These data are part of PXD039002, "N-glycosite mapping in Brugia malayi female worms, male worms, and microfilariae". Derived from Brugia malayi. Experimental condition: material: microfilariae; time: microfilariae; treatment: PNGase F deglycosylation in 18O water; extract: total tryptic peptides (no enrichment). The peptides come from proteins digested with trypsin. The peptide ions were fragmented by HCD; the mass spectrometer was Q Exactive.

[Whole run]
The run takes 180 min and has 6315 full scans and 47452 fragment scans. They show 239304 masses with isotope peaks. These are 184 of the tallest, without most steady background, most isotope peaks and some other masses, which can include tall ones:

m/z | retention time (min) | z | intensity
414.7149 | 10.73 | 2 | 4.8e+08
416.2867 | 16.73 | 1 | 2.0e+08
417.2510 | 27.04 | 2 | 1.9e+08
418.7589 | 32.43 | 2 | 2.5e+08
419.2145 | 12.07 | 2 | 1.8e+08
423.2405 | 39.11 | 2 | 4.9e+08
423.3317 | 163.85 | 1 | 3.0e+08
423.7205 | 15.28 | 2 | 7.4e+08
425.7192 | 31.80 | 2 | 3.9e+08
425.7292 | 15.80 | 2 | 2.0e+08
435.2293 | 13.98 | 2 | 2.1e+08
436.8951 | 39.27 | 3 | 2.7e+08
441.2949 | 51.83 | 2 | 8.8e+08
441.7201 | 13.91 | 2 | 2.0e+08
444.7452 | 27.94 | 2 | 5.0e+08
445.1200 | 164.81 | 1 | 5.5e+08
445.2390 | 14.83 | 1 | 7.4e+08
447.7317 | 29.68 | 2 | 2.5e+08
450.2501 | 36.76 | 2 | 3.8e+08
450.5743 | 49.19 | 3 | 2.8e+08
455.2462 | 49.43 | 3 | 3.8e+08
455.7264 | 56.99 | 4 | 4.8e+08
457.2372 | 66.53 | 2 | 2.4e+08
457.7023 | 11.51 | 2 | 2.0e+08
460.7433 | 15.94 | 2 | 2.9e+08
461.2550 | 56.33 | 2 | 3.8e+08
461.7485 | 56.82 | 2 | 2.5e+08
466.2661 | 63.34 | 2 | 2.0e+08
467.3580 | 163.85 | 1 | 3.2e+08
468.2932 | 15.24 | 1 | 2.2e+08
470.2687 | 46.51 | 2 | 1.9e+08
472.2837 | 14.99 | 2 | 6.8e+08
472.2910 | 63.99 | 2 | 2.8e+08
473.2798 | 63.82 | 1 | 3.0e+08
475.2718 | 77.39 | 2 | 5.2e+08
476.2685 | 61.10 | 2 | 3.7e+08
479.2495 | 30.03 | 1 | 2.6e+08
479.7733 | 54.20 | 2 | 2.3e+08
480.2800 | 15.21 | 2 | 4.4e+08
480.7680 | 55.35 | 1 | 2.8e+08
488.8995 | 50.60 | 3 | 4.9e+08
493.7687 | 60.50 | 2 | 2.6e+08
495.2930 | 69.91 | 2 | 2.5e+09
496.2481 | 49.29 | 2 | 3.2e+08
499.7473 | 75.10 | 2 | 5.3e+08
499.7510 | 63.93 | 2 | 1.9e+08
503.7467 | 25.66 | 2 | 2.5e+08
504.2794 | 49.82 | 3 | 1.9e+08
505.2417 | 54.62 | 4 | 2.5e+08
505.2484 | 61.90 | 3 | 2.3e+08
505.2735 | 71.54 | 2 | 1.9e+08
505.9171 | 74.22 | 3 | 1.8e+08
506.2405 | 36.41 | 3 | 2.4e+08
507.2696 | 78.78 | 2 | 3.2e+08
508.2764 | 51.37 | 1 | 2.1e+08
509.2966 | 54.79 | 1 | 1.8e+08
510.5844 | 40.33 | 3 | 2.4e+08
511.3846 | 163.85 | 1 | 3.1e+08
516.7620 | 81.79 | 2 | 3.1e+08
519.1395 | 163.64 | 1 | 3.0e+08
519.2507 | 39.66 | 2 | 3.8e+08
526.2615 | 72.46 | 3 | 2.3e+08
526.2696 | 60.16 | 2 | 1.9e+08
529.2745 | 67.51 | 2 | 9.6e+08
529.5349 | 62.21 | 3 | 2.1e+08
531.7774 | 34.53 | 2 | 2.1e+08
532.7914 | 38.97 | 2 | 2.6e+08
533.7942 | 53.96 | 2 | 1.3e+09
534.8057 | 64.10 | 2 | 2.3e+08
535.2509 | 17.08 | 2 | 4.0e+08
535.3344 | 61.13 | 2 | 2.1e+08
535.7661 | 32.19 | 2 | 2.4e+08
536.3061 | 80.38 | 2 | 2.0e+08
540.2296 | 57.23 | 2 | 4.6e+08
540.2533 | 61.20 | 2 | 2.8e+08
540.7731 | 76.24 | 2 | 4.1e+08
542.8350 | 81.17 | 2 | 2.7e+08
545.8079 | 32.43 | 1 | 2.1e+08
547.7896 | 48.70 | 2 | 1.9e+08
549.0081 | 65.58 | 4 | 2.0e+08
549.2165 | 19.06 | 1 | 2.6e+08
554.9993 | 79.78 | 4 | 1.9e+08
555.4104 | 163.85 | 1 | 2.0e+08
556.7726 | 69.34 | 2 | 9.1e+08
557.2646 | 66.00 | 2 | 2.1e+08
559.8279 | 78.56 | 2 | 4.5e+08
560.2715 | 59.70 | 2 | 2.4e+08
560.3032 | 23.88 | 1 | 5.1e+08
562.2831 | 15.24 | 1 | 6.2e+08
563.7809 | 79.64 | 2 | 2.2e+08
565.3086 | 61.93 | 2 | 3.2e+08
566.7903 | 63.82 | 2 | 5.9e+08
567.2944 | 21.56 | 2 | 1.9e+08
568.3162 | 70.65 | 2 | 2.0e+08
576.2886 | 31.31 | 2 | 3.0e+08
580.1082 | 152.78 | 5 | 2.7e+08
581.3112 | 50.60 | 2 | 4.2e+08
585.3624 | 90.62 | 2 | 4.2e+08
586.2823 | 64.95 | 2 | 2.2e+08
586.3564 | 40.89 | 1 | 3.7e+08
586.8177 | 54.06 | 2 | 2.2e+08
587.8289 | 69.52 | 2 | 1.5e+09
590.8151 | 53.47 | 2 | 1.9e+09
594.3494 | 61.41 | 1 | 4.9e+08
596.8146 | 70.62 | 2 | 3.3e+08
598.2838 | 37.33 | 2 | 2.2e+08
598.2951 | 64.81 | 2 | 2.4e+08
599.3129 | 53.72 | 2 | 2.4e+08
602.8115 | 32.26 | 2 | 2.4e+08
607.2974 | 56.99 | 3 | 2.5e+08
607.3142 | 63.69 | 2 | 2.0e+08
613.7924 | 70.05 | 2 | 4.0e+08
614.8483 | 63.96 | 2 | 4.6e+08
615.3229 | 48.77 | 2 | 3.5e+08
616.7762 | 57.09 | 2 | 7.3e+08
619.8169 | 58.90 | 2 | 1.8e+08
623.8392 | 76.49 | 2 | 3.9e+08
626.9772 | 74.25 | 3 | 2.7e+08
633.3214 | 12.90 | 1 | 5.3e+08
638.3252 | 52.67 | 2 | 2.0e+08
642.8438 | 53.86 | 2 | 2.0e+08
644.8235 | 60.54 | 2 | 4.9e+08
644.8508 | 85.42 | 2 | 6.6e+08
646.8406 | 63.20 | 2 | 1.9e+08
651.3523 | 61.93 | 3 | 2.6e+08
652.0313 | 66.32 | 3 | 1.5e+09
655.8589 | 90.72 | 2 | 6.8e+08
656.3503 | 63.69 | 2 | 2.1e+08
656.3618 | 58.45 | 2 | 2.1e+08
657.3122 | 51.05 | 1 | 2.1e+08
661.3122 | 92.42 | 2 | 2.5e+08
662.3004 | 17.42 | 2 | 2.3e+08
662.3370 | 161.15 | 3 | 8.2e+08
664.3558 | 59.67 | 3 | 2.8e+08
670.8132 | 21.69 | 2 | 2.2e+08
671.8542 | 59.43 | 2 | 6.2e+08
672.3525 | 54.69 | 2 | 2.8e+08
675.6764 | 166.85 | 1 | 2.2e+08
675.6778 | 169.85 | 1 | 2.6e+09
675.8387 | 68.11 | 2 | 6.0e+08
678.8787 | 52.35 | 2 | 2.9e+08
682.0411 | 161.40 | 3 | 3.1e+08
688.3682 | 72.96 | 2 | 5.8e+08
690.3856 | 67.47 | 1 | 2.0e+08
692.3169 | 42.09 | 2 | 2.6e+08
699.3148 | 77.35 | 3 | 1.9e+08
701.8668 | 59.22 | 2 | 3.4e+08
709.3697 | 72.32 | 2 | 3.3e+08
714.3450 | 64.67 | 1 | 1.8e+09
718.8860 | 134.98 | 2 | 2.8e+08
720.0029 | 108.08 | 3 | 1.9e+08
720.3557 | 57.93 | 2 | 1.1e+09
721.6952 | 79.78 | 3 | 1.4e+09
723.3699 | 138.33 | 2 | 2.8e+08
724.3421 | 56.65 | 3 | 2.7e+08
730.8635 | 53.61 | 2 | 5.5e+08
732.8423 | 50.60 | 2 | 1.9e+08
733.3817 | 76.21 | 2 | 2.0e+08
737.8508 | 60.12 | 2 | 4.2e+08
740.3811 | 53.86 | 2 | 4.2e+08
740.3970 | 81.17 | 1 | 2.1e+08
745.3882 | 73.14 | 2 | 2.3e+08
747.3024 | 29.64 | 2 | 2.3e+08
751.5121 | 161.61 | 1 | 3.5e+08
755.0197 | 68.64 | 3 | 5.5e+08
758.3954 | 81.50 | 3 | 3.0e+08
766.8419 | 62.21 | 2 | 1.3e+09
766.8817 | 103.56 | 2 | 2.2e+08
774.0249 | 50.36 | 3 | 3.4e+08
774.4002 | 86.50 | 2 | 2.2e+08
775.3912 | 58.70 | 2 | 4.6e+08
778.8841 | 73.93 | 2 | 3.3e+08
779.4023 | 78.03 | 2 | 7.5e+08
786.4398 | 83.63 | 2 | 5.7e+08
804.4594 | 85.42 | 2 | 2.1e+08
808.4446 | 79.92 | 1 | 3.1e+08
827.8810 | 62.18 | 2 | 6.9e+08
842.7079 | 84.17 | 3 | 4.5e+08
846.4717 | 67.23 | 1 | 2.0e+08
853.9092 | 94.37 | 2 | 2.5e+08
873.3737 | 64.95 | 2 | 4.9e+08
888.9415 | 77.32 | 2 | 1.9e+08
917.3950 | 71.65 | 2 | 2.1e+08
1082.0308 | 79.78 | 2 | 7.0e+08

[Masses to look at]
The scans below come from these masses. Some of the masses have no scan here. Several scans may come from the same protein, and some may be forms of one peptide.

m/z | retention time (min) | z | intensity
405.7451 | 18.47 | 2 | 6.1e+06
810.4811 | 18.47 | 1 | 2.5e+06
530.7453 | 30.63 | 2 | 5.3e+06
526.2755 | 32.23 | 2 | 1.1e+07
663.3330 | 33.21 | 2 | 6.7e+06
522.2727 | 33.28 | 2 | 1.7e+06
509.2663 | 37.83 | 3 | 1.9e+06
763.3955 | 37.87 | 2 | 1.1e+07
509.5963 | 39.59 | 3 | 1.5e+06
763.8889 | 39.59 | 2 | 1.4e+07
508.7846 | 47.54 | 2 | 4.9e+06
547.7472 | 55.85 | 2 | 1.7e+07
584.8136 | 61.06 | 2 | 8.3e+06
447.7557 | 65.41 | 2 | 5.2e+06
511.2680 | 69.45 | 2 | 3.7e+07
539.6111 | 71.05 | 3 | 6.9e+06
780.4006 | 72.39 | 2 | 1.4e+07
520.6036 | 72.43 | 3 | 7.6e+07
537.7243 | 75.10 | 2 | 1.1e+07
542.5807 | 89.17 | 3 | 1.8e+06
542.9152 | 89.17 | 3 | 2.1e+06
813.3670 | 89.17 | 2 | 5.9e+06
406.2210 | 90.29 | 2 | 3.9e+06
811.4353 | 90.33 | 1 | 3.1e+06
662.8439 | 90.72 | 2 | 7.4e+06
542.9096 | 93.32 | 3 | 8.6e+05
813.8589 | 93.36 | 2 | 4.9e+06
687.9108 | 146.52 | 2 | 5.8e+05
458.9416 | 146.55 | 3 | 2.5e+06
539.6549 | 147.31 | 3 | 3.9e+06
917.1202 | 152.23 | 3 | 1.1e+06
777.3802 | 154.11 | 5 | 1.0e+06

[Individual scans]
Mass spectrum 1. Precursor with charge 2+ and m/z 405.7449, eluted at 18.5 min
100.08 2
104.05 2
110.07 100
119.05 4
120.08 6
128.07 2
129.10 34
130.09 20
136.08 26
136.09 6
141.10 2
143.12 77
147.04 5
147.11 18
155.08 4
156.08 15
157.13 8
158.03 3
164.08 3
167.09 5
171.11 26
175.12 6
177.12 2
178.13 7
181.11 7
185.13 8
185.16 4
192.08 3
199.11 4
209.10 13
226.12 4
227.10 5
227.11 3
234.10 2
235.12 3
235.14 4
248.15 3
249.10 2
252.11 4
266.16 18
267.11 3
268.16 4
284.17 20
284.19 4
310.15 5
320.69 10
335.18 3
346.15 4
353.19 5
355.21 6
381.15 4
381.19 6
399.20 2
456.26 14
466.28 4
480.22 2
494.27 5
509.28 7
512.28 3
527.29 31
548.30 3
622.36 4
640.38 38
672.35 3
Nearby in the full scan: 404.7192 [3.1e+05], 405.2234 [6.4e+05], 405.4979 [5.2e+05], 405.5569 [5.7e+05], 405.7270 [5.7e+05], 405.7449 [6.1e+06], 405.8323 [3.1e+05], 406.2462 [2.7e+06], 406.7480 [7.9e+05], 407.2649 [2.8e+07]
Sequences that fit:
- AVIATAHK (firm, 99%)
Peak labels: 147.11: y1; 284.17: y2; 355.21: y3; 456.26: y4; 527.29: y5; 640.38: y6; 320.69: y6++; 171.11: b2; 284.19: b3; 129.10: y1-H2O; 130.09: y1-NH3; 266.16: y2-H2O; 509.28: y5-H2O; 622.36: y6-H2O; 143.12: a2; 157.13: internal IA-CO; 181.11: internal AH-CO; 185.13: internal IA; 209.10: internal AH; 310.15: internal TAH; 381.19: internal ATAH; 110.07: imm H

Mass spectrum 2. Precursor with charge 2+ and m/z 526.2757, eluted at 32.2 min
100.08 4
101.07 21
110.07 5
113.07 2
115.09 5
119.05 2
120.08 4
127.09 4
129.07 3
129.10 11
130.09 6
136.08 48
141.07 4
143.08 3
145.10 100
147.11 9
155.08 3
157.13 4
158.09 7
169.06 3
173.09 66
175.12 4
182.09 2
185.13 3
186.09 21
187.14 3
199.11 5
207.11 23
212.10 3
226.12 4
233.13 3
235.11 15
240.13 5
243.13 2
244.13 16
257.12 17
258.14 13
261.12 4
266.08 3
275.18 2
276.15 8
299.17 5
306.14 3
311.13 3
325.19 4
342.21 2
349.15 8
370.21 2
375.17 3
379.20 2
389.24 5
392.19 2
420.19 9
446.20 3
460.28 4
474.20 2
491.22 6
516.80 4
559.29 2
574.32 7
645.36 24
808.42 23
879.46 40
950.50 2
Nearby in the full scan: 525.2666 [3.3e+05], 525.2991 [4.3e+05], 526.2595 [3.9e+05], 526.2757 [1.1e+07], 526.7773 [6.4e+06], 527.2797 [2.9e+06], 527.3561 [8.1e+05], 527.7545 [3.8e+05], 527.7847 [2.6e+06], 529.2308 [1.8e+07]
Sequences that fit:
- TAAYANAIEK (firm, 99%)
Peak labels: 147.11: y1; 276.15: y2; 389.24: y3; 460.28: y4; 574.32: y5; 645.36: y6; 808.42: y7; 879.46: y8; 950.50: y9; 173.09: b2; 244.13: b3; 129.10: y1-H2O; 130.09: y1-NH3; 258.14: y2-H2O; 155.08: b2-H2O; 226.12: b3-H2O; 145.10: a2; 115.09: internal AA-CO; 143.08: internal AA; 157.13: internal AI-CO; 158.09: internal AN-CO; 185.13: internal AI; 186.09: internal AN; 207.11: internal AY-CO; 235.11: internal AY; 243.13: internal IE; 257.12: internal ANA; 299.17: internal NAI; 306.14: internal AAY; 349.15: internal YAN; 370.21: internal ANAI; 420.19: internal AYAN; 136.08: imm Y

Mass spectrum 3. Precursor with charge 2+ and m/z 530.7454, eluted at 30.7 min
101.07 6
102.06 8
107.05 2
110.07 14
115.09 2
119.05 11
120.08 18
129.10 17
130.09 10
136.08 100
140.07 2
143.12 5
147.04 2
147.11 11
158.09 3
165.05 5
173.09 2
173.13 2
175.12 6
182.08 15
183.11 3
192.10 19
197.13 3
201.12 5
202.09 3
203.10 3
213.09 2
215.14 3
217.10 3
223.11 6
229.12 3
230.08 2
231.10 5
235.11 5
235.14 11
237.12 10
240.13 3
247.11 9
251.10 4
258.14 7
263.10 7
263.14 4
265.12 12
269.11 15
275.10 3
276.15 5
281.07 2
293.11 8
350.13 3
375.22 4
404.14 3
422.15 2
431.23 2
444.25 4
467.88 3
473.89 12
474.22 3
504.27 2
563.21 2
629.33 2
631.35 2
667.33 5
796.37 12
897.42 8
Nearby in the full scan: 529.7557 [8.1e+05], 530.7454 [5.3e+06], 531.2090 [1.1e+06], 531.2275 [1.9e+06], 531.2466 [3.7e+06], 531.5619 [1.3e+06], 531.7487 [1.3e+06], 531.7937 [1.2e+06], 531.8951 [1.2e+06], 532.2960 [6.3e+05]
Sequences that fit:
- YTEYEVEK (firm, 99%)
Peak labels: 147.11: y1; 276.15: y2; 375.22: y3; 504.27: y4; 667.33: y5; 796.37: y6; 897.42: y7; 265.12: b2; 129.10: y1-H2O; 130.09: y1-NH3; 258.14: y2-H2O; 247.11: b2-H2O; 237.12: a2; 201.12: internal EV-CO; 203.10: internal TE-CO; 213.09: internal TE-H2O; 229.12: internal EV; 231.10: internal TE; 275.10: internal EY-H2O; 293.11: internal EY; 404.14: internal EYE-H2O; 422.15: internal EYE; 102.06: imm E; 136.08: imm Y

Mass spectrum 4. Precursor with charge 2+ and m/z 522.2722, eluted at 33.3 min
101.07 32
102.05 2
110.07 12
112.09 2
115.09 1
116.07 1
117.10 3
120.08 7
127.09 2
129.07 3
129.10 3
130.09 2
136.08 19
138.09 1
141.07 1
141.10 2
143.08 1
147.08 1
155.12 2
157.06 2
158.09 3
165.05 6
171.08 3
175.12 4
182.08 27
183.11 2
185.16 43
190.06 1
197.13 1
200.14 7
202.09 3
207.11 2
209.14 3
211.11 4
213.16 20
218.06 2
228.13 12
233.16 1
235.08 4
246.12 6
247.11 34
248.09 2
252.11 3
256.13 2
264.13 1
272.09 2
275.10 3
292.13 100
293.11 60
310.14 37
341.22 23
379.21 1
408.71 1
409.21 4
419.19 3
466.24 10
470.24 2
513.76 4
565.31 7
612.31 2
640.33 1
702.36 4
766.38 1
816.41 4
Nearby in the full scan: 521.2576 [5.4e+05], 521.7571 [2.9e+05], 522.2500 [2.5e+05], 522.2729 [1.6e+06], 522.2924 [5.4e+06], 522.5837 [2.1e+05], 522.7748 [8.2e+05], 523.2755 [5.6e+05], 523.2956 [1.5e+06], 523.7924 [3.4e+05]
Sequences that fit:
- NLNHVSFGR (good, 90%)
Peak labels: 175.12: y1; 379.21: y3; 466.24: y4; 565.31: y5; 702.36: y6; 816.41: y7; 408.71: y7++; 228.13: b2; 158.09: y1-NH3; 211.11: b2-NH3; 200.14: a2; 513.76: parent-NH3++; 110.07: imm H; 112.09: imm R-NH3; 120.08: imm F

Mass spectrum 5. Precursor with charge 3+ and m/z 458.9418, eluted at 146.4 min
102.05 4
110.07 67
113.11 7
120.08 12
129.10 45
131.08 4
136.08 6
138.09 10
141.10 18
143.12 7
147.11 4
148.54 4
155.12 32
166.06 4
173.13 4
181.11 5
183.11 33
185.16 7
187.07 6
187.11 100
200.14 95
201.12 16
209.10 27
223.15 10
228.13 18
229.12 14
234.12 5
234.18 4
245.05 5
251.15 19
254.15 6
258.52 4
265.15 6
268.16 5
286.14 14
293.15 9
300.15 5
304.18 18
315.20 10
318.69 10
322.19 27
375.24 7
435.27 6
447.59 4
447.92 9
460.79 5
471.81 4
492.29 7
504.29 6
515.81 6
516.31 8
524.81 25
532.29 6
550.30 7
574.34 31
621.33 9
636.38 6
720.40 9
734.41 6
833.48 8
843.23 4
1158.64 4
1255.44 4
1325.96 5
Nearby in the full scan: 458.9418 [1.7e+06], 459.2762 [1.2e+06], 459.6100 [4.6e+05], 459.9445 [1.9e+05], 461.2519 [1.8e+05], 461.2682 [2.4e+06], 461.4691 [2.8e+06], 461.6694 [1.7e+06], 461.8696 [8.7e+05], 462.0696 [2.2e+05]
Sequences that fit:
- NLVEGILHAIKPA (firm, 99%)
Peak labels: 187.11: y2; 315.20: y3; 636.38: y6; 318.69: y6++; 375.24: y7++; 524.81: y10++; 574.34: y11++; 228.13: b2; 515.81: y10-H2O++; 200.14: a2; 181.11: internal HA-CO; 187.07: internal EG; 201.12: internal VE-CO; 209.10: internal HA; 223.15: internal LH-CO; 229.12: internal VE; 251.15: internal LH; 286.14: internal VEG; 300.15: internal EGI; 322.19: internal LHA; 435.27: internal ILHA; 102.05: imm E; 110.07: imm H; 516.31: y10-H2O++ isotope

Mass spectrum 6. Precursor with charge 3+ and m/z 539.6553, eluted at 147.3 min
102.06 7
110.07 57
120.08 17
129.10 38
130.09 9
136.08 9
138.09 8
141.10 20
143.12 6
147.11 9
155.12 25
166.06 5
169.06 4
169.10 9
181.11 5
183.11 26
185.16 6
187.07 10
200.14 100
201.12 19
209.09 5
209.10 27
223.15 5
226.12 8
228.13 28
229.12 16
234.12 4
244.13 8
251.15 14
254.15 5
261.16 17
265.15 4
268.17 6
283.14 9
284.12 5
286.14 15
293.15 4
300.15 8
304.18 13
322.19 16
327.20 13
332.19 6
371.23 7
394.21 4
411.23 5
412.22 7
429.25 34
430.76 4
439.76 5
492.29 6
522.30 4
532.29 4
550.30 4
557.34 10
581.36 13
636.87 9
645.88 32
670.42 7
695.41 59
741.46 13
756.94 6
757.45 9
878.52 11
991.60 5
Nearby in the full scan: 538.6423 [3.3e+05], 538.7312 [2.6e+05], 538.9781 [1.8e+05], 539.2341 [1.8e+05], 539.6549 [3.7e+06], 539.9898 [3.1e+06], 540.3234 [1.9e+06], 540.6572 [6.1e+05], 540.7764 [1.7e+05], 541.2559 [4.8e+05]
Compared with scan 5, the neutral mass is about 242.14 Da heavier. The peaks in common include scan 5's b2. Shifted by that mass, divided by the ion's charge: that scan's y2 to 429.25 (y4 here), y3 to 557.34 (y5 here), y6 to 878.52 (y8 here), y6++ to 439.76 (y8++ here), y10++ to 645.88 (y12++ here).
Sequences that fit:
- NLVEGILHAIKPANK (firm, 99%)
Peak labels: 147.11: y1; 261.16: y2; 332.19: y3; 429.25: y4; 557.34: y5; 670.42: y6; 741.46: y7; 878.52: y8; 439.76: y8++; 991.60: y9; 581.36: y11++; 645.88: y12++; 695.41: y13++; 228.13: b2; 327.20: b3; 129.10: y1-H2O; 130.09: y1-NH3; 244.13: y2-NH3; 411.23: y4-H2O; 412.22: y4-NH3; 636.87: y12-H2O++; 522.30: b10-NH3++; 200.14: a2; 141.10: internal PA-CO; 169.06: internal EG-H2O; 169.10: internal PA; 181.11: internal HA-CO; 187.07: internal EG; 201.12: internal VE-CO; 209.10: internal HA; 223.15: internal LH-CO; 229.12: internal VE; 251.15: internal LH; 283.14: internal PAN; 286.14: internal VEG; 300.15: internal EGI; 322.19: internal LHA; 102.06: imm E; 110.07: imm H

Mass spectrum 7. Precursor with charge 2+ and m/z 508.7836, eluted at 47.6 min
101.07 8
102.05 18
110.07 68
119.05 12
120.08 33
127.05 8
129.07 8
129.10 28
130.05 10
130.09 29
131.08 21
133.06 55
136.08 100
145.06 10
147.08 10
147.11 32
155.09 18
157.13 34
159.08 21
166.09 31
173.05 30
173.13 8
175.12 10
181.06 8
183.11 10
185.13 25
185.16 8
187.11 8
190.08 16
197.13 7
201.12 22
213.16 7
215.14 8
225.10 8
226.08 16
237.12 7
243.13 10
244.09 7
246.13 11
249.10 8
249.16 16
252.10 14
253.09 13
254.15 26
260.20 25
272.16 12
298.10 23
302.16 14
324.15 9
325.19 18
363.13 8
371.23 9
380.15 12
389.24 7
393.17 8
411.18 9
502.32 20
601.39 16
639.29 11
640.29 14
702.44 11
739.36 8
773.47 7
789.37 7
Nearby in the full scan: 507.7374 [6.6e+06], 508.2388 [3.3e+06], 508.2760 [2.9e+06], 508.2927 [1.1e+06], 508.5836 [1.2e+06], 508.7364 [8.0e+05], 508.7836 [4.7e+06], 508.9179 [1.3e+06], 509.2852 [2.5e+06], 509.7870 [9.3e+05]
Sequences that fit:
- ENATVLELK (firm, 99%)
Peak labels: 147.11: y1; 260.20: y2; 389.24: y3; 502.32: y4; 601.39: y5; 702.44: y6; 773.47: y7; 244.09: b2; 129.10: y1-H2O; 130.09: y1-NH3; 371.23: y3-H2O; 226.08: b2-H2O; 739.36: b7-H2O; 102.05: a1

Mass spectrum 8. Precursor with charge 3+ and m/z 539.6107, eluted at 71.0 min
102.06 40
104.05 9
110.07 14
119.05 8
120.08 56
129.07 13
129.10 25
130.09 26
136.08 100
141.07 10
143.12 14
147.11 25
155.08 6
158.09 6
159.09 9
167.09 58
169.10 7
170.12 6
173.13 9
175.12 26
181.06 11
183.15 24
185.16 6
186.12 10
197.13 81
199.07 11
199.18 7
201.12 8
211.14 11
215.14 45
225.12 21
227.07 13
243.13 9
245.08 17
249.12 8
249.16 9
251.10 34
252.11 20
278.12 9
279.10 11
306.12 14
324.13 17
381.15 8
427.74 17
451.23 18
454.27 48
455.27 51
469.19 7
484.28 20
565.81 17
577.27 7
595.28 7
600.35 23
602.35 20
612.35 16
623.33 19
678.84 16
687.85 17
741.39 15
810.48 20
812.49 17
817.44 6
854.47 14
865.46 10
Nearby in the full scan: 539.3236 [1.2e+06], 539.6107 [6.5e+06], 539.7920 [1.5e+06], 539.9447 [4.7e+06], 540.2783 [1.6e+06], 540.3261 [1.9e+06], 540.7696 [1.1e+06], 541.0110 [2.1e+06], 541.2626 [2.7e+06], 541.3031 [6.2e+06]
Sequences that fit:
- ELEDYLIEH(cam)GTIK (fair, 70%)
Peak labels: 147.11: y1; 612.35: y5; 741.39: y6; 854.47: y7; 427.74: y7++; 484.28: y8++; 565.81: y9++; 623.33: y10++; 687.85: y11++; 243.13: b2; 129.10: y1-H2O; 130.09: y1-NH3; 201.12: y4-NH3++; 678.84: y11-H2O++; 225.12: b2-H2O; 469.19: b4-H2O; 102.06: a1; 215.14: a2; 381.15: internal EH(cam)G; 110.07: imm H; 136.08: imm Y

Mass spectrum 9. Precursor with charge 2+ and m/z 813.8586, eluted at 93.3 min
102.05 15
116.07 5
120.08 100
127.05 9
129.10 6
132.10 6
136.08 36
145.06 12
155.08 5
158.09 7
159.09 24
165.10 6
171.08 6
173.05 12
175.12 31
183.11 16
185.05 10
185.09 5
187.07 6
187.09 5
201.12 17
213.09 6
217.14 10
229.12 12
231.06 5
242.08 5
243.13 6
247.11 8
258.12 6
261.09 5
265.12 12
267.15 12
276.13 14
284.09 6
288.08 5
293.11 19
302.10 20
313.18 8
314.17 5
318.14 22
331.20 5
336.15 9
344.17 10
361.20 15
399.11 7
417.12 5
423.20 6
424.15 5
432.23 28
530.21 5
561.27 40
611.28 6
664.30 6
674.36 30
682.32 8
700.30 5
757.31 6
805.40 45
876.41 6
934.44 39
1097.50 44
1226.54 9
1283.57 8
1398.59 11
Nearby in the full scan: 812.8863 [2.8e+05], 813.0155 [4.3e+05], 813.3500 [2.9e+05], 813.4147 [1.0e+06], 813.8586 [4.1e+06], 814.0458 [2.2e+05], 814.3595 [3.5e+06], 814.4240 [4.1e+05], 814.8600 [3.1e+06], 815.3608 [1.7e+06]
Sequences that fit:
- LDN(deam)GEYEMIEAWR (firm, 99%)
Peak labels: 175.12: y1; 361.20: y2; 432.23: y3; 561.27: y4; 674.36: y5; 805.40: y6; 934.44: y7; 1097.50: y8; 1226.54: y9; 1283.57: y10; 1398.59: y11; 757.31: y12++; 229.12: b2; 530.21: b5; 158.09: y1-NH3; 344.17: y2-NH3; 201.12: a2; 145.06: internal N(deam)G-CO; 173.05: internal N(deam)G; 187.07: internal GE; 231.06: internal DN(deam); 243.13: internal IE; 258.12: internal AW; 261.09: internal EM; 265.12: internal EY-CO; 284.09: internal N(deam)GE-H2O; 288.08: internal DN(deam)G; 293.11: internal EY; 302.10: internal N(deam)GE; 314.17: internal IEA; 417.12: internal DN(deam)GE; 424.15: internal YEM; 102.05: imm E; 136.08: imm Y; 159.09: imm W

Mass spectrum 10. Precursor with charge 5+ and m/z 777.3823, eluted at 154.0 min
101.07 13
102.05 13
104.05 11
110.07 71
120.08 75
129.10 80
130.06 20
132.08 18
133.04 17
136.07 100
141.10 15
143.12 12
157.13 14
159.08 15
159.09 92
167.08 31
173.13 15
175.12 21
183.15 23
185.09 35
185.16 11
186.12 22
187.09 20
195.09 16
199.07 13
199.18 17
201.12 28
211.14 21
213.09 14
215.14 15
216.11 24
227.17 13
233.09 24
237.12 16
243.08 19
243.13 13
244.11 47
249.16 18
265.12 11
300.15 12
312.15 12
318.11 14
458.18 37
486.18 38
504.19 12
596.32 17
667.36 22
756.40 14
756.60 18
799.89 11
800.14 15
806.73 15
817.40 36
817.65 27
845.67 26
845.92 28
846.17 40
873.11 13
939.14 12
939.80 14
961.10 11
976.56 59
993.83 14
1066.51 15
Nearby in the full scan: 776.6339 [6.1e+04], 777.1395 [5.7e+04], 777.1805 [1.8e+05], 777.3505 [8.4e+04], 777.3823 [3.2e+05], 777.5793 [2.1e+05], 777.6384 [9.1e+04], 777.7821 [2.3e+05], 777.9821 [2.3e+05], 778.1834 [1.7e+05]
Sequences that fit:
- EMGWIADTYAQTVGHLENDASAC(cam)VTGKPIVAGGIHGR as its M+1 isotope (tentative, 60%)
Peak labels: 175.12: y1; 596.32: y6; 667.36: y7; 976.56: y10; 939.14: y28+++; 318.11: b3; 504.19: b4; 243.08: b2-H2O; 486.18: b4-H2O; 102.05: a1; 233.09: a2; 300.15: internal IAD; 101.07: imm Q; 104.05: imm M; 110.07: imm H; 133.04: imm C(cam); 136.07: imm Y; 159.09: imm W

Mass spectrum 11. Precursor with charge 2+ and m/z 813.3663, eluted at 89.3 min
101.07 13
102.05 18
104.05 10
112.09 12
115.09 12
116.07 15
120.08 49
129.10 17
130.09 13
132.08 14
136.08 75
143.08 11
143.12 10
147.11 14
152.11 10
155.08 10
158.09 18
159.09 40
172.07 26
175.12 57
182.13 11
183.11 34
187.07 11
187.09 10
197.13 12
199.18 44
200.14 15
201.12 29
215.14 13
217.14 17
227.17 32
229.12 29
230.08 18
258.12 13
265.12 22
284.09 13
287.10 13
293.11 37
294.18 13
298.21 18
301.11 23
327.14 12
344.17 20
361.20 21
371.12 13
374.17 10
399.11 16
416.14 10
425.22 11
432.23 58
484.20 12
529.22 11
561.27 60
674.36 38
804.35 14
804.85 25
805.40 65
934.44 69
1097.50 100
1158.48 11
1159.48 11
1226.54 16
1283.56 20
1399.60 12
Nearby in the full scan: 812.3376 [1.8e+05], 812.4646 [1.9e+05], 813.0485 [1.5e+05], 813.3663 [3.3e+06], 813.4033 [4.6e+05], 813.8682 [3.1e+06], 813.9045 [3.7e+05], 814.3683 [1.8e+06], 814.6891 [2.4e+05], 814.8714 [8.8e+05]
Against scan 9, the neutral mass is about 0.98 Da lighter. Recurring here: scan 9's y3, y4, y5, y6, y7, y8, y9 and y10. Moved by the same mass: that scan's b5 to 529.22.
Sequences that fit:
- LDNGEYEMIEAWR (firm, 99%)
Peak labels: 175.12: y1; 361.20: y2; 432.23: y3; 561.27: y4; 674.36: y5; 805.40: y6; 934.44: y7; 1097.50: y8; 1226.54: y9; 1283.56: y10; 229.12: b2; 529.22: b5; 158.09: y1-NH3; 344.17: y2-NH3; 201.12: a2; 804.35: parent-H2O++; 804.85: parent-NH3++; 172.07: internal NG; 187.07: internal GE; 230.08: internal DN; 258.12: internal AW; 265.12: internal EY-CO; 287.10: internal DNG; 293.11: internal EY; 301.11: internal NGE; 374.17: internal EMI; 416.14: internal DNGE; 102.05: imm E; 104.05: imm M; 112.09: imm R-NH3; 136.08: imm Y; 159.09: imm W

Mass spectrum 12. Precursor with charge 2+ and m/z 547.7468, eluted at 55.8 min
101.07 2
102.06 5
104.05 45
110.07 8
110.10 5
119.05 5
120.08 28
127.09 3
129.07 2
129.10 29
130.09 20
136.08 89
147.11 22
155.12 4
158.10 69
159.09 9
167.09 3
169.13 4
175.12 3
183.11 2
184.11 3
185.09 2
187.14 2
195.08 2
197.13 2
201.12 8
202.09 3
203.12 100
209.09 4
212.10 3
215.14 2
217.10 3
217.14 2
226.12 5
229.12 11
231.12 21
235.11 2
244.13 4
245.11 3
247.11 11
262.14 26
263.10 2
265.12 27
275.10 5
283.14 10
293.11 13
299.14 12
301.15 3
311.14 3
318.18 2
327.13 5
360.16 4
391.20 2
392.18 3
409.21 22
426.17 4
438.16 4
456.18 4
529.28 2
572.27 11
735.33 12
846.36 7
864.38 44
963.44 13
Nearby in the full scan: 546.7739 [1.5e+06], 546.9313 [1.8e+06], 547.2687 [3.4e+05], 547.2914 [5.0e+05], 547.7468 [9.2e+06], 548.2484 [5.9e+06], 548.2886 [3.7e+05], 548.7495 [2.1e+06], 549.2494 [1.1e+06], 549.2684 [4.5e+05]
Sequences that fit:
- MVEYYFDK (firm, 99%)
Peak labels: 147.11: y1; 262.14: y2; 409.21: y3; 572.27: y4; 735.33: y5; 864.38: y6; 963.44: y7; 231.12: b2; 360.16: b3; 129.10: y1-H2O; 130.09: y1-NH3; 244.13: y2-H2O; 245.11: y2-NH3; 391.20: y3-H2O; 392.18: y3-NH3; 846.36: y6-H2O; 203.12: a2; 201.12: internal VE-CO; 229.12: internal VE; 235.11: internal FD-CO; 263.10: internal FD; 265.12: internal EY-CO; 275.10: internal EY-H2O; 283.14: internal YF-CO; 293.11: internal EY; 299.14: internal YY-CO; 311.14: internal YF; 327.13: internal YY; 426.17: internal YFD; 438.16: internal EYY-H2O; 456.18: internal EYY; 102.06: imm E; 104.05: imm M; 120.08: imm F; 136.08: imm Y

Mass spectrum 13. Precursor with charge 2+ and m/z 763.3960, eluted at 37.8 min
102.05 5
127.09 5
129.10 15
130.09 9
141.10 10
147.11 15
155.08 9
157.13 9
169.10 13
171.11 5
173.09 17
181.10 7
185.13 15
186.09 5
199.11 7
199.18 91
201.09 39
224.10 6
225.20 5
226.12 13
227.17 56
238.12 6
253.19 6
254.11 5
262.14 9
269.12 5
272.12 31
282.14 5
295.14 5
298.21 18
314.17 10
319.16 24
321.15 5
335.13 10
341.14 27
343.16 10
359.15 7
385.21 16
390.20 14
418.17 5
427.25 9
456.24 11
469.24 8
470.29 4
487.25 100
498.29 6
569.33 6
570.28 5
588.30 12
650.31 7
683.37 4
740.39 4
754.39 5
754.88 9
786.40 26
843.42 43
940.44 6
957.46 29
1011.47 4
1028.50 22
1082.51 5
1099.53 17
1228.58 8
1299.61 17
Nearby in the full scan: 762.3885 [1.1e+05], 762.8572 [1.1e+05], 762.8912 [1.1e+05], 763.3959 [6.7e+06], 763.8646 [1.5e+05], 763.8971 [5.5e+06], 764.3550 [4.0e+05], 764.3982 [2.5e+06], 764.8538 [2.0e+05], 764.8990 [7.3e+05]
Sequences that fit:
- IIAEAANGPTTPAGDK (firm, 99%)
Peak labels: 147.11: y1; 262.14: y2; 319.16: y3; 390.20: y4; 487.25: y5; 588.30: y6; 786.40: y8; 843.42: y9; 957.46: y10; 1028.50: y11; 1099.53: y12; 1228.58: y13; 1299.61: y14; 650.31: y14++; 227.17: b2; 298.21: b3; 427.25: b4; 498.29: b5; 569.33: b6; 683.37: b7; 740.39: b8; 129.10: y1-H2O; 130.09: y1-NH3; 469.24: y5-H2O; 570.28: y6-H2O; 940.44: y10-NH3; 1011.47: y11-NH3; 1082.51: y12-NH3; 199.18: a2; 470.29: a5; 754.39: parent-H2O++; 754.88: parent-NH3++; 127.09: internal GP-CO; 141.10: internal PA-CO; 155.08: internal GP; 157.13: internal IA-CO; 169.10: internal PA; 171.11: internal PT-CO; 173.09: internal AE-CO; 181.10: internal PT-H2O; 185.13: internal IA; 186.09: internal AN; 199.11: internal PT; 201.09: internal AE; 226.12: internal PAG; 254.11: internal AEA-H2O; 269.12: internal NGP; 272.12: internal AEA; 314.17: internal IAE; 341.14: internal PAGD; 343.16: internal AEAA; 385.21: internal IAEA; 102.05: imm E

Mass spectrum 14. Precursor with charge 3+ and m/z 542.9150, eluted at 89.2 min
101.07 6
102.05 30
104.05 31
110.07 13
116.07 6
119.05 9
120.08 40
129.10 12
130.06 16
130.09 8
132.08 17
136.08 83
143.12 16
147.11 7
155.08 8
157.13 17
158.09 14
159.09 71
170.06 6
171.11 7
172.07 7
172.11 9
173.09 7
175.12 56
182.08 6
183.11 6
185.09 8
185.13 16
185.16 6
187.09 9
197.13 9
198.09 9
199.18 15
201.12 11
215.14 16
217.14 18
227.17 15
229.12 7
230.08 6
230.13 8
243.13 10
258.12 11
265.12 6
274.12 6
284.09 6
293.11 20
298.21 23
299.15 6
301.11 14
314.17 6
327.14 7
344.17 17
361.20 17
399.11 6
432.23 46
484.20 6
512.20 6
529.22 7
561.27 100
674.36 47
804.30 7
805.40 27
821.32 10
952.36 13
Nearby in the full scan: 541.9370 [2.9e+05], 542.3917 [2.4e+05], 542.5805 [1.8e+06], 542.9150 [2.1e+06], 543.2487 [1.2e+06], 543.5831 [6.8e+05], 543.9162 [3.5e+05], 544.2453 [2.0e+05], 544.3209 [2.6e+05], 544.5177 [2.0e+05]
Sequences that fit:
- LDNGEYEMIEAWR as its M+1 isotope (firm, 99%)
Peak labels: 175.12: y1; 361.20: y2; 432.23: y3; 561.27: y4; 674.36: y5; 805.40: y6; 229.12: b2; 529.22: b5; 821.32: b7; 952.36: b8; 158.09: y1-NH3; 344.17: y2-NH3; 512.20: b5-NH3; 804.30: b7-NH3; 201.12: a2; 172.07: internal NG; 215.14: internal IE-CO; 230.08: internal DN; 230.13: internal AW-CO; 243.13: internal IE; 258.12: internal AW; 265.12: internal EY-CO; 293.11: internal EY; 301.11: internal NGE; 314.17: internal IEA; 102.05: imm E; 104.05: imm M; 136.08: imm Y; 159.09: imm W

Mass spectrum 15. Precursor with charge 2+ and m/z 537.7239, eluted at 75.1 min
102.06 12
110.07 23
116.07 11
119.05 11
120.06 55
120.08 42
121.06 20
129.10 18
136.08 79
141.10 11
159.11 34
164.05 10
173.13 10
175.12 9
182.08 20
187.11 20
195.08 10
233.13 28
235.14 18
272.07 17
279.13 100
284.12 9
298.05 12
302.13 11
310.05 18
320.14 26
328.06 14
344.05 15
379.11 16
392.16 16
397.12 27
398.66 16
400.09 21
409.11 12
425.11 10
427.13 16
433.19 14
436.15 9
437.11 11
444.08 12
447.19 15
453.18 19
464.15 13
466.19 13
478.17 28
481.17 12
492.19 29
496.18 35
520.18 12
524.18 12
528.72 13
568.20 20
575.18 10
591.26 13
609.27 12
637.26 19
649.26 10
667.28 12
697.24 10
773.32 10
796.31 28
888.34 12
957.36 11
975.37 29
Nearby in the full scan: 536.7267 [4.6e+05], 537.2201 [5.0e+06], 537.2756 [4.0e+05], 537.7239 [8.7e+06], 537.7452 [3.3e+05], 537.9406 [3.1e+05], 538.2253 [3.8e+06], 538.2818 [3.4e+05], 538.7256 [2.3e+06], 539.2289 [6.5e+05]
Sequences that fit: no confident match

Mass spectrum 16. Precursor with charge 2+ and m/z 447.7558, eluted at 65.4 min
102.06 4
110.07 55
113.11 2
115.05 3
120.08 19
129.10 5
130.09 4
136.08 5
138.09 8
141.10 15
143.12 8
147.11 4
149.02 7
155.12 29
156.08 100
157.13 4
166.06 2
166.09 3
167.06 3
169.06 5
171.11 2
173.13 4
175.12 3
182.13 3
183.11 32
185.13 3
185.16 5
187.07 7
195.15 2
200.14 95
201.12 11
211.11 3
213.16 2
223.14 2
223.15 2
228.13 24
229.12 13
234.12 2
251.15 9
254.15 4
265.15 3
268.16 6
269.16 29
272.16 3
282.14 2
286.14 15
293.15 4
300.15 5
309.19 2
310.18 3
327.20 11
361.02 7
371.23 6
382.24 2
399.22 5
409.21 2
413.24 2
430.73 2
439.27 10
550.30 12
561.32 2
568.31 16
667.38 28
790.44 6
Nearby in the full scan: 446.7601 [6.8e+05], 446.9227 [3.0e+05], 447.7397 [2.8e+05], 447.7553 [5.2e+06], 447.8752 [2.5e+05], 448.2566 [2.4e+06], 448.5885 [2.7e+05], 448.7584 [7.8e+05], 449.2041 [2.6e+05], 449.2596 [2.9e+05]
Compared with scan 6, the neutral mass is about 722.45 Da lighter. Shared peaks include scan 6's b2 and b3. Moved by the same mass: scan 6's y8 to 156.08 (y1 here), y9 to 269.16 (y2 here).
Sequences that fit:
- NLVEGILH (firm, 99%)
Peak labels: 156.08: y1; 269.16: y2; 382.24: y3; 439.27: y4; 568.31: y5; 667.38: y6; 228.13: b2; 327.20: b3; 251.15: y2-H2O; 550.30: y5-H2O; 211.11: b2-NH3; 309.19: b3-H2O; 310.18: b3-NH3; 200.14: a2; 143.12: internal GI-CO; 169.06: internal EG-H2O; 171.11: internal GI; 185.16: internal LV-CO; 187.07: internal EG; 201.12: internal VE-CO; 213.16: internal LV; 229.12: internal VE; 282.14: internal EGI-H2O; 286.14: internal VEG; 300.15: internal EGI; 399.22: internal LVEG; 413.24: internal EGIL; 102.06: imm E; 110.07: imm H

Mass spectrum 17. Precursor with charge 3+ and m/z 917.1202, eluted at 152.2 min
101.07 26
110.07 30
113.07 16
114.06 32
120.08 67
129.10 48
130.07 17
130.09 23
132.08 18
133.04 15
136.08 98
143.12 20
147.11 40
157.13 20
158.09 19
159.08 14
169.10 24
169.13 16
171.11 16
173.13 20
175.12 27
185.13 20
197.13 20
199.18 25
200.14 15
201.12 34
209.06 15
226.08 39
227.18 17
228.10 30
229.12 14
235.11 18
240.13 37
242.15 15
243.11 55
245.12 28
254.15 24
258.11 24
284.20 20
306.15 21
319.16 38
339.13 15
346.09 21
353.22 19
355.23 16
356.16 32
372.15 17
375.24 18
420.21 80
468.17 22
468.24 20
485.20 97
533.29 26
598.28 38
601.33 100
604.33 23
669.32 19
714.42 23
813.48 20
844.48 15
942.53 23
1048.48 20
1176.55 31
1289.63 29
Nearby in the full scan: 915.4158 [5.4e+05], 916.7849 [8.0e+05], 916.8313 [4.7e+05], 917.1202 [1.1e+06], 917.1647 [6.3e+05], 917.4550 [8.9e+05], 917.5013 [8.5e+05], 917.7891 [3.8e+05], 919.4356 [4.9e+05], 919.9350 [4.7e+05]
Sequences that fit: unassigned

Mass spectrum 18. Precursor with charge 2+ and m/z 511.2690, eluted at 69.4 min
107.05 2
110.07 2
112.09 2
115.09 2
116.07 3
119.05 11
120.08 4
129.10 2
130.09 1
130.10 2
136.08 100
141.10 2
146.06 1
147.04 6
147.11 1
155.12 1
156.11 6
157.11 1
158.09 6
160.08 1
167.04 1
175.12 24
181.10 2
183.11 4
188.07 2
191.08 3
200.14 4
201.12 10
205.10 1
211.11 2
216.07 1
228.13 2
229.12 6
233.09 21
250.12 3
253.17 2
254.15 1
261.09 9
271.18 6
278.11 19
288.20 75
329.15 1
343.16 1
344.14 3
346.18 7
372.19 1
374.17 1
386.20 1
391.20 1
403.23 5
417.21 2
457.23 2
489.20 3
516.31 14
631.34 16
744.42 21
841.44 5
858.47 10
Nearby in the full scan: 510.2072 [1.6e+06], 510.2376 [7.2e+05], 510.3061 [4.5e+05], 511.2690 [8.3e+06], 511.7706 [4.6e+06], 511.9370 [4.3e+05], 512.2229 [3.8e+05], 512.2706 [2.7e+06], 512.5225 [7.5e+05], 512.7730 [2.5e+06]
Sequences that fit:
- YNLDLDIR (firm, 99%)
Peak labels: 175.12: y1; 288.20: y2; 403.23: y3; 516.31: y4; 631.34: y5; 744.42: y6; 858.47: y7; 278.11: b2; 391.20: b3; 157.11: y1-H2O; 158.09: y1-NH3; 271.18: y2-NH3; 386.20: y3-NH3; 841.44: y7-NH3; 261.09: b2-NH3; 374.17: b3-NH3; 489.20: b4-NH3; 250.12: a2; 200.14: internal NL-CO; 201.12: internal LD-CO; 228.13: internal NL; 229.12: internal LD; 343.16: internal NLD; 344.14: internal DLD; 457.23: internal LDLD; 112.09: imm R-NH3; 136.08: imm Y

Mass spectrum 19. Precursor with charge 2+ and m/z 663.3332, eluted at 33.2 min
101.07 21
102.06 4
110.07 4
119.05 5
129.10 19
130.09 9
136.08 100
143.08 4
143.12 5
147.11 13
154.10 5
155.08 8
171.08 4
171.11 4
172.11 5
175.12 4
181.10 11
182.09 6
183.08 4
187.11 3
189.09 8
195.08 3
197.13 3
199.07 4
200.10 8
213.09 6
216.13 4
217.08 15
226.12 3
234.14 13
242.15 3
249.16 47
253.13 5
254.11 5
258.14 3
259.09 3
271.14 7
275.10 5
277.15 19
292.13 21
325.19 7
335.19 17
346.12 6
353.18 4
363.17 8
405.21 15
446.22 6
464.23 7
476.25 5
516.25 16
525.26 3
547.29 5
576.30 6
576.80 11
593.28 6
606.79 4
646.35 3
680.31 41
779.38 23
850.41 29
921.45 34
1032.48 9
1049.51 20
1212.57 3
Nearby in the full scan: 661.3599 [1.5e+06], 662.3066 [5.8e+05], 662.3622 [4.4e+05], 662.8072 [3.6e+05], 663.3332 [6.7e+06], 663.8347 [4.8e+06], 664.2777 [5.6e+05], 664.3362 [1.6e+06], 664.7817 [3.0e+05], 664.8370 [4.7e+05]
Sequences that fit:
- IYQAAVSEETSK (firm, 99%)
Peak labels: 147.11: y1; 234.14: y2; 335.19: y3; 464.23: y4; 593.28: y5; 680.31: y6; 779.38: y7; 850.41: y8; 921.45: y9; 1049.51: y10; 525.26: y10++; 1212.57: y11; 606.79: y11++; 277.15: b2; 405.21: b3; 476.25: b4; 547.29: b5; 646.35: b6; 129.10: y1-H2O; 130.09: y1-NH3; 216.13: y2-H2O; 446.22: y4-H2O; 1032.48: y10-NH3; 516.25: y10-H2O++; 249.16: a2; 143.08: internal AA; 143.12: internal AV-CO; 171.08: internal TS-H2O; 171.11: internal AV; 172.11: internal QA-CO; 187.11: internal VS; 189.09: internal TS; 199.07: internal SE-H2O; 200.10: internal QA; 217.08: internal SE; 242.15: internal AAV; 258.14: internal AVS; 259.09: internal EE; 271.14: internal QAA; 292.13: internal YQ; 346.12: internal SEE; 363.17: internal YQA; 101.07: imm Q; 102.06: imm E; 136.08: imm Y

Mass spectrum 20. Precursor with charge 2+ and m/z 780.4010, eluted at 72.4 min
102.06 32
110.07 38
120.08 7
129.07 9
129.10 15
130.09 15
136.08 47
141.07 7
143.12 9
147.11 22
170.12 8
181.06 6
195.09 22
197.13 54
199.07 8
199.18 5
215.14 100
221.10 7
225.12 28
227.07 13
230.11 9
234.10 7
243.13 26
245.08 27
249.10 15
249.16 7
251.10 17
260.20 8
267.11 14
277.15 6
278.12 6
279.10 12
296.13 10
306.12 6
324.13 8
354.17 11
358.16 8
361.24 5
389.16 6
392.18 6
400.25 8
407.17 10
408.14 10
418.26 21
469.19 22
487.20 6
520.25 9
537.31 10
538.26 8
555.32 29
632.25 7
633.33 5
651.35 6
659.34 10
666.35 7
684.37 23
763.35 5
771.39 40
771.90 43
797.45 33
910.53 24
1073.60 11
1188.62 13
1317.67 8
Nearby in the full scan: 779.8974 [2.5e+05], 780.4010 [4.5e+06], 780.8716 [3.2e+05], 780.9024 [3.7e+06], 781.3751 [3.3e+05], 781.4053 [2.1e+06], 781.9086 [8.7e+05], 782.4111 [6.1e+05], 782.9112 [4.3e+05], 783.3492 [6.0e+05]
Sequences that fit:
- ELEDYLIEHGTIK (firm, 99%)
Peak labels: 147.11: y1; 260.20: y2; 361.24: y3; 418.26: y4; 555.32: y5; 684.37: y6; 797.45: y7; 910.53: y8; 1073.60: y9; 1188.62: y10; 1317.67: y11; 659.34: y11++; 243.13: b2; 487.20: b4; 763.35: b6; 129.10: y1-H2O; 130.09: y1-NH3; 400.25: y4-H2O; 666.35: y6-H2O; 225.12: b2-H2O; 354.17: b3-H2O; 469.19: b4-H2O; 632.25: b5-H2O; 102.06: a1; 215.14: a2; 771.39: parent-H2O++; 195.09: internal HG; 227.07: internal ED-H2O; 245.08: internal ED; 249.10: internal EH-H2O; 249.16: internal YL-CO; 251.10: internal DY-CO; 267.11: internal EH; 277.15: internal YL; 278.12: internal HGT-H2O; 279.10: internal DY; 296.13: internal HGT; 306.12: internal EHG-H2O; 324.13: internal EHG; 358.16: internal LED; 392.18: internal DYL; 408.14: internal EDY; 110.07: imm H; 136.08: imm Y; 771.90: parent-H2O++ isotope

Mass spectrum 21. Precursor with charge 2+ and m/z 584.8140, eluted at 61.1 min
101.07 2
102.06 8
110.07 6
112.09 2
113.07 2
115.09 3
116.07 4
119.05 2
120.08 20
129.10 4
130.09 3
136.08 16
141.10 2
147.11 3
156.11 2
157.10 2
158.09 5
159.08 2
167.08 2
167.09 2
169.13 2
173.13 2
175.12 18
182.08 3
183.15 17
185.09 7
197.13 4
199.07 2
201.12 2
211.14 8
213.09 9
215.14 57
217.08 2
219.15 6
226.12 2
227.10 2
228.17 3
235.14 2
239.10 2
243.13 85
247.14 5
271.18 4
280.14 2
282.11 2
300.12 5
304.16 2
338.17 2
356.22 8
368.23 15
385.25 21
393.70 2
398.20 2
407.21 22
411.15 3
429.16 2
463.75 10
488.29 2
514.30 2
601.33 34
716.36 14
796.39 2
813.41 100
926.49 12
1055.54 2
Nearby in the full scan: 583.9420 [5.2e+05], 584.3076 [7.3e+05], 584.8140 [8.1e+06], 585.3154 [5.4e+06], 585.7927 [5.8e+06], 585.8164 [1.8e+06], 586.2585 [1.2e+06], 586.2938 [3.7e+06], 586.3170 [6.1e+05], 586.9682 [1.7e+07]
Sequences that fit:
- LEIPDSEPIR (firm, 99%)
Peak labels: 175.12: y1; 385.25: y3; 514.30: y4; 601.33: y5; 716.36: y6; 813.41: y7; 407.21: y7++; 926.49: y8; 463.75: y8++; 1055.54: y9; 243.13: b2; 356.22: b3; 158.09: y1-NH3; 271.18: y2-NH3; 368.23: y3-NH3; 796.39: y7-NH3; 398.20: y7-H2O++; 215.14: a2; 183.15: internal IP-CO; 185.09: internal PD-CO; 199.07: internal SE-H2O; 211.14: internal IP; 213.09: internal PD; 217.08: internal SE; 227.10: internal EP; 282.11: internal PDS-H2O; 300.12: internal PDS; 429.16: internal PDSE; 102.06: imm E; 112.09: imm R-NH3

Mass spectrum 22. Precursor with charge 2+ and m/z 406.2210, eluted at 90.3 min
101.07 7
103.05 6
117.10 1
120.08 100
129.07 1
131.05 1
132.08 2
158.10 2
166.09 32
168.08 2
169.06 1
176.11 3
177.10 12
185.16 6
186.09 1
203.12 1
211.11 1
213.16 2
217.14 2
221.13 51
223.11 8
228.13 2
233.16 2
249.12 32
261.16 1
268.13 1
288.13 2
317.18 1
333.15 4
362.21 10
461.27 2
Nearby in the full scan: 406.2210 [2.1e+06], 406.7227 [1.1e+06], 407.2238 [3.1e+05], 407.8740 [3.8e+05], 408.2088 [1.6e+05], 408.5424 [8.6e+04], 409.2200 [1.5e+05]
Sequences that fit:
- TFIVQGF (good, 95%)
Peak labels: 166.09: y1; 223.11: y2; 249.12: b2; 362.21: b3; 461.27: b4; 333.15: y3-H2O; 221.13: a2; 185.16: internal IV-CO; 186.09: internal QG; 213.16: internal IV; 228.13: internal VQ; 233.16: internal FI-CO; 261.16: internal FI; 101.07: imm Q; 120.08: imm F

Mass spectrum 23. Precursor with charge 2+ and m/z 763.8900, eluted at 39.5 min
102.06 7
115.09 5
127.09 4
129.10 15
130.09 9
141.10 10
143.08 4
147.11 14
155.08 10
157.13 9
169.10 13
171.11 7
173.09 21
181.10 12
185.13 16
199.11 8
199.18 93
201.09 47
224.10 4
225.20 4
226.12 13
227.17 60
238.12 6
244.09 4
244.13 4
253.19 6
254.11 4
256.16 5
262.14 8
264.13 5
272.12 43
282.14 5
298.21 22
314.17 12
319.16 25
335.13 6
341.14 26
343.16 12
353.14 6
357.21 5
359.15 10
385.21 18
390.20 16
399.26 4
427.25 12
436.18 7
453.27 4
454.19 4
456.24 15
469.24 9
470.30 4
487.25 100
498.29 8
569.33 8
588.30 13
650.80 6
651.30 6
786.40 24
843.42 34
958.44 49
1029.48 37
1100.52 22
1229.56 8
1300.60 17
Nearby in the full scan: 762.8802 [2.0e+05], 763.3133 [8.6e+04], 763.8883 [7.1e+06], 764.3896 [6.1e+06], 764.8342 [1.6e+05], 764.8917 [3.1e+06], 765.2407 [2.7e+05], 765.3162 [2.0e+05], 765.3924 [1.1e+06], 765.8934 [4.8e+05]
Compared with scan 13, this peptide measures about 0.99 Da heavier. Shared peaks include that scan's y1, y2, y3, y4, y5, y6, y8 and y9. Moved by the same mass: scan 13's y10 to 958.44, y11 to 1029.48, y12 to 1100.52, y13 to 1229.56, y14 to 1300.60.
Sequences that fit:
- IIAEAAN(deam)GPTTPAGDK (firm, 99%)
Peak labels: 147.11: y1; 262.14: y2; 319.16: y3; 390.20: y4; 487.25: y5; 588.30: y6; 786.40: y8; 843.42: y9; 958.44: y10; 1029.48: y11; 1100.52: y12; 1229.56: y13; 1300.60: y14; 650.80: y14++; 227.17: b2; 298.21: b3; 427.25: b4; 498.29: b5; 569.33: b6; 129.10: y1-H2O; 130.09: y1-NH3; 244.13: y2-H2O; 469.24: y5-H2O; 199.18: a2; 399.26: a4; 470.30: a5; 115.09: internal AA-CO; 127.09: internal GP-CO; 141.10: internal PA-CO; 143.08: internal AA; 155.08: internal GP; 157.13: internal IA-CO; 169.10: internal PA; 171.11: internal PT-CO; 173.09: internal AE-CO; 181.10: internal PT-H2O; 185.13: internal IA; 199.11: internal PT; 201.09: internal AE; 226.12: internal PAG; 244.09: internal AN(deam)G; 254.11: internal AEA-H2O; 272.12: internal AEA; 314.17: internal IAE; 341.14: internal AN(deam)GP; 343.16: internal AEAA; 385.21: internal IAEA; 102.06: imm E; 651.30: y14++ isotope

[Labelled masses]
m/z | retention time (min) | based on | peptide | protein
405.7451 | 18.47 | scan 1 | AVIATAHK | bma-gdh-1.1
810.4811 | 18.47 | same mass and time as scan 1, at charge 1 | AVIATAHK | bma-gdh-1.1
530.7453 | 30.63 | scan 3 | YTEYEVEK | bma-gdh-1.1
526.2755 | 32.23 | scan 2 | TAAYANAIEK | bma-gdh-1.1
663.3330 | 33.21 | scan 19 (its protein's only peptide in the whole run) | IYQAAVSEETSK | bma-trap-4 (rests on one peptide)
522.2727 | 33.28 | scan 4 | NLNHVSFGR | bma-gdh-1.1
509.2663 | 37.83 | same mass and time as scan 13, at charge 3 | IIAEAANGPTTPAGDK | bma-gdh-1.1
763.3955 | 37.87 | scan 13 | IIAEAANGPTTPAGDK | bma-gdh-1.1
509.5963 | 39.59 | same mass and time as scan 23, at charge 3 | IIAEAAN(deam)GPTTPAGDK | bma-gdh-1.1
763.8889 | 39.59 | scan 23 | IIAEAAN(deam)GPTTPAGDK | bma-gdh-1.1
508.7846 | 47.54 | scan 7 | ENATVLELK | Bma-elb-1
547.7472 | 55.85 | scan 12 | MVEYYFDK | bma-gdh-1.1
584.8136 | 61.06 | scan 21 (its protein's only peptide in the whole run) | LEIPDSEPIR | bma-ife-3 (rests on one peptide)
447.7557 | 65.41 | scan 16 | NLVEGILH | bma-gdh-1.1
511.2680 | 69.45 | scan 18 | YNLDLDIR | bma-gdh-1.1
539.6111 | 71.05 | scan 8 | ELEDYLIEH(cam)GTIK (uncertain) | bma-gdh-1.1, if the peptide is right
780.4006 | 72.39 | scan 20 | ELEDYLIEHGTIK | bma-gdh-1.1
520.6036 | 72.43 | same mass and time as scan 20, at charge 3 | ELEDYLIEHGTIK | bma-gdh-1.1
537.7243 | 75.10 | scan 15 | unassigned | -
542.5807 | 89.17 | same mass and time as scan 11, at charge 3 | LDNGEYEMIEAWR | bma-gdh-1.1
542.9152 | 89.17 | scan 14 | LDNGEYEMIEAWR as its M+1 isotope | bma-gdh-1.1
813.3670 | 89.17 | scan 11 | LDNGEYEMIEAWR | bma-gdh-1.1
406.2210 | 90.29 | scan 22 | TFIVQGF | bma-gdh-1.1
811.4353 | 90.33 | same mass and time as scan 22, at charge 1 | TFIVQGF | bma-gdh-1.1
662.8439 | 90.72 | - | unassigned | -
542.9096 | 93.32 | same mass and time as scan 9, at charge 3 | LDN(deam)GEYEMIEAWR | bma-gdh-1.1
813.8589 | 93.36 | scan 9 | LDN(deam)GEYEMIEAWR | bma-gdh-1.1
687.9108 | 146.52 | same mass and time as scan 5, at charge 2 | NLVEGILHAIKPA | bma-gdh-1.1
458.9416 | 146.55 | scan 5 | NLVEGILHAIKPA | bma-gdh-1.1
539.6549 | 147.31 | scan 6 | NLVEGILHAIKPANK | bma-gdh-1.1
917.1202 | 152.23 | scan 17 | unassigned | -
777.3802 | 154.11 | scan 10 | EMGWIADTYAQTVGHLENDASAC(cam)VTGKPIVAGGIHGR as its M+1 isotope (uncertain) | bma-gdh-1.1, if the peptide is right

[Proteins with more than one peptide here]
- Scans 1, 2, 3, 4, 5, 6, 9, 11, 12, 13, 14, 16, 18, 20, 22 and 23: 13 peptides of glutamate dehydrogenase [NAD(P)(+)] (bma-gdh-1.1, A0A0K0JSW1). These scans cover residues 53-60, 85-99, 109-121, 178-185, 288-294, 332-344, 387-402, 433-441 and 505-530 of its 543 residues. Scans 8 and 10 may belong here too.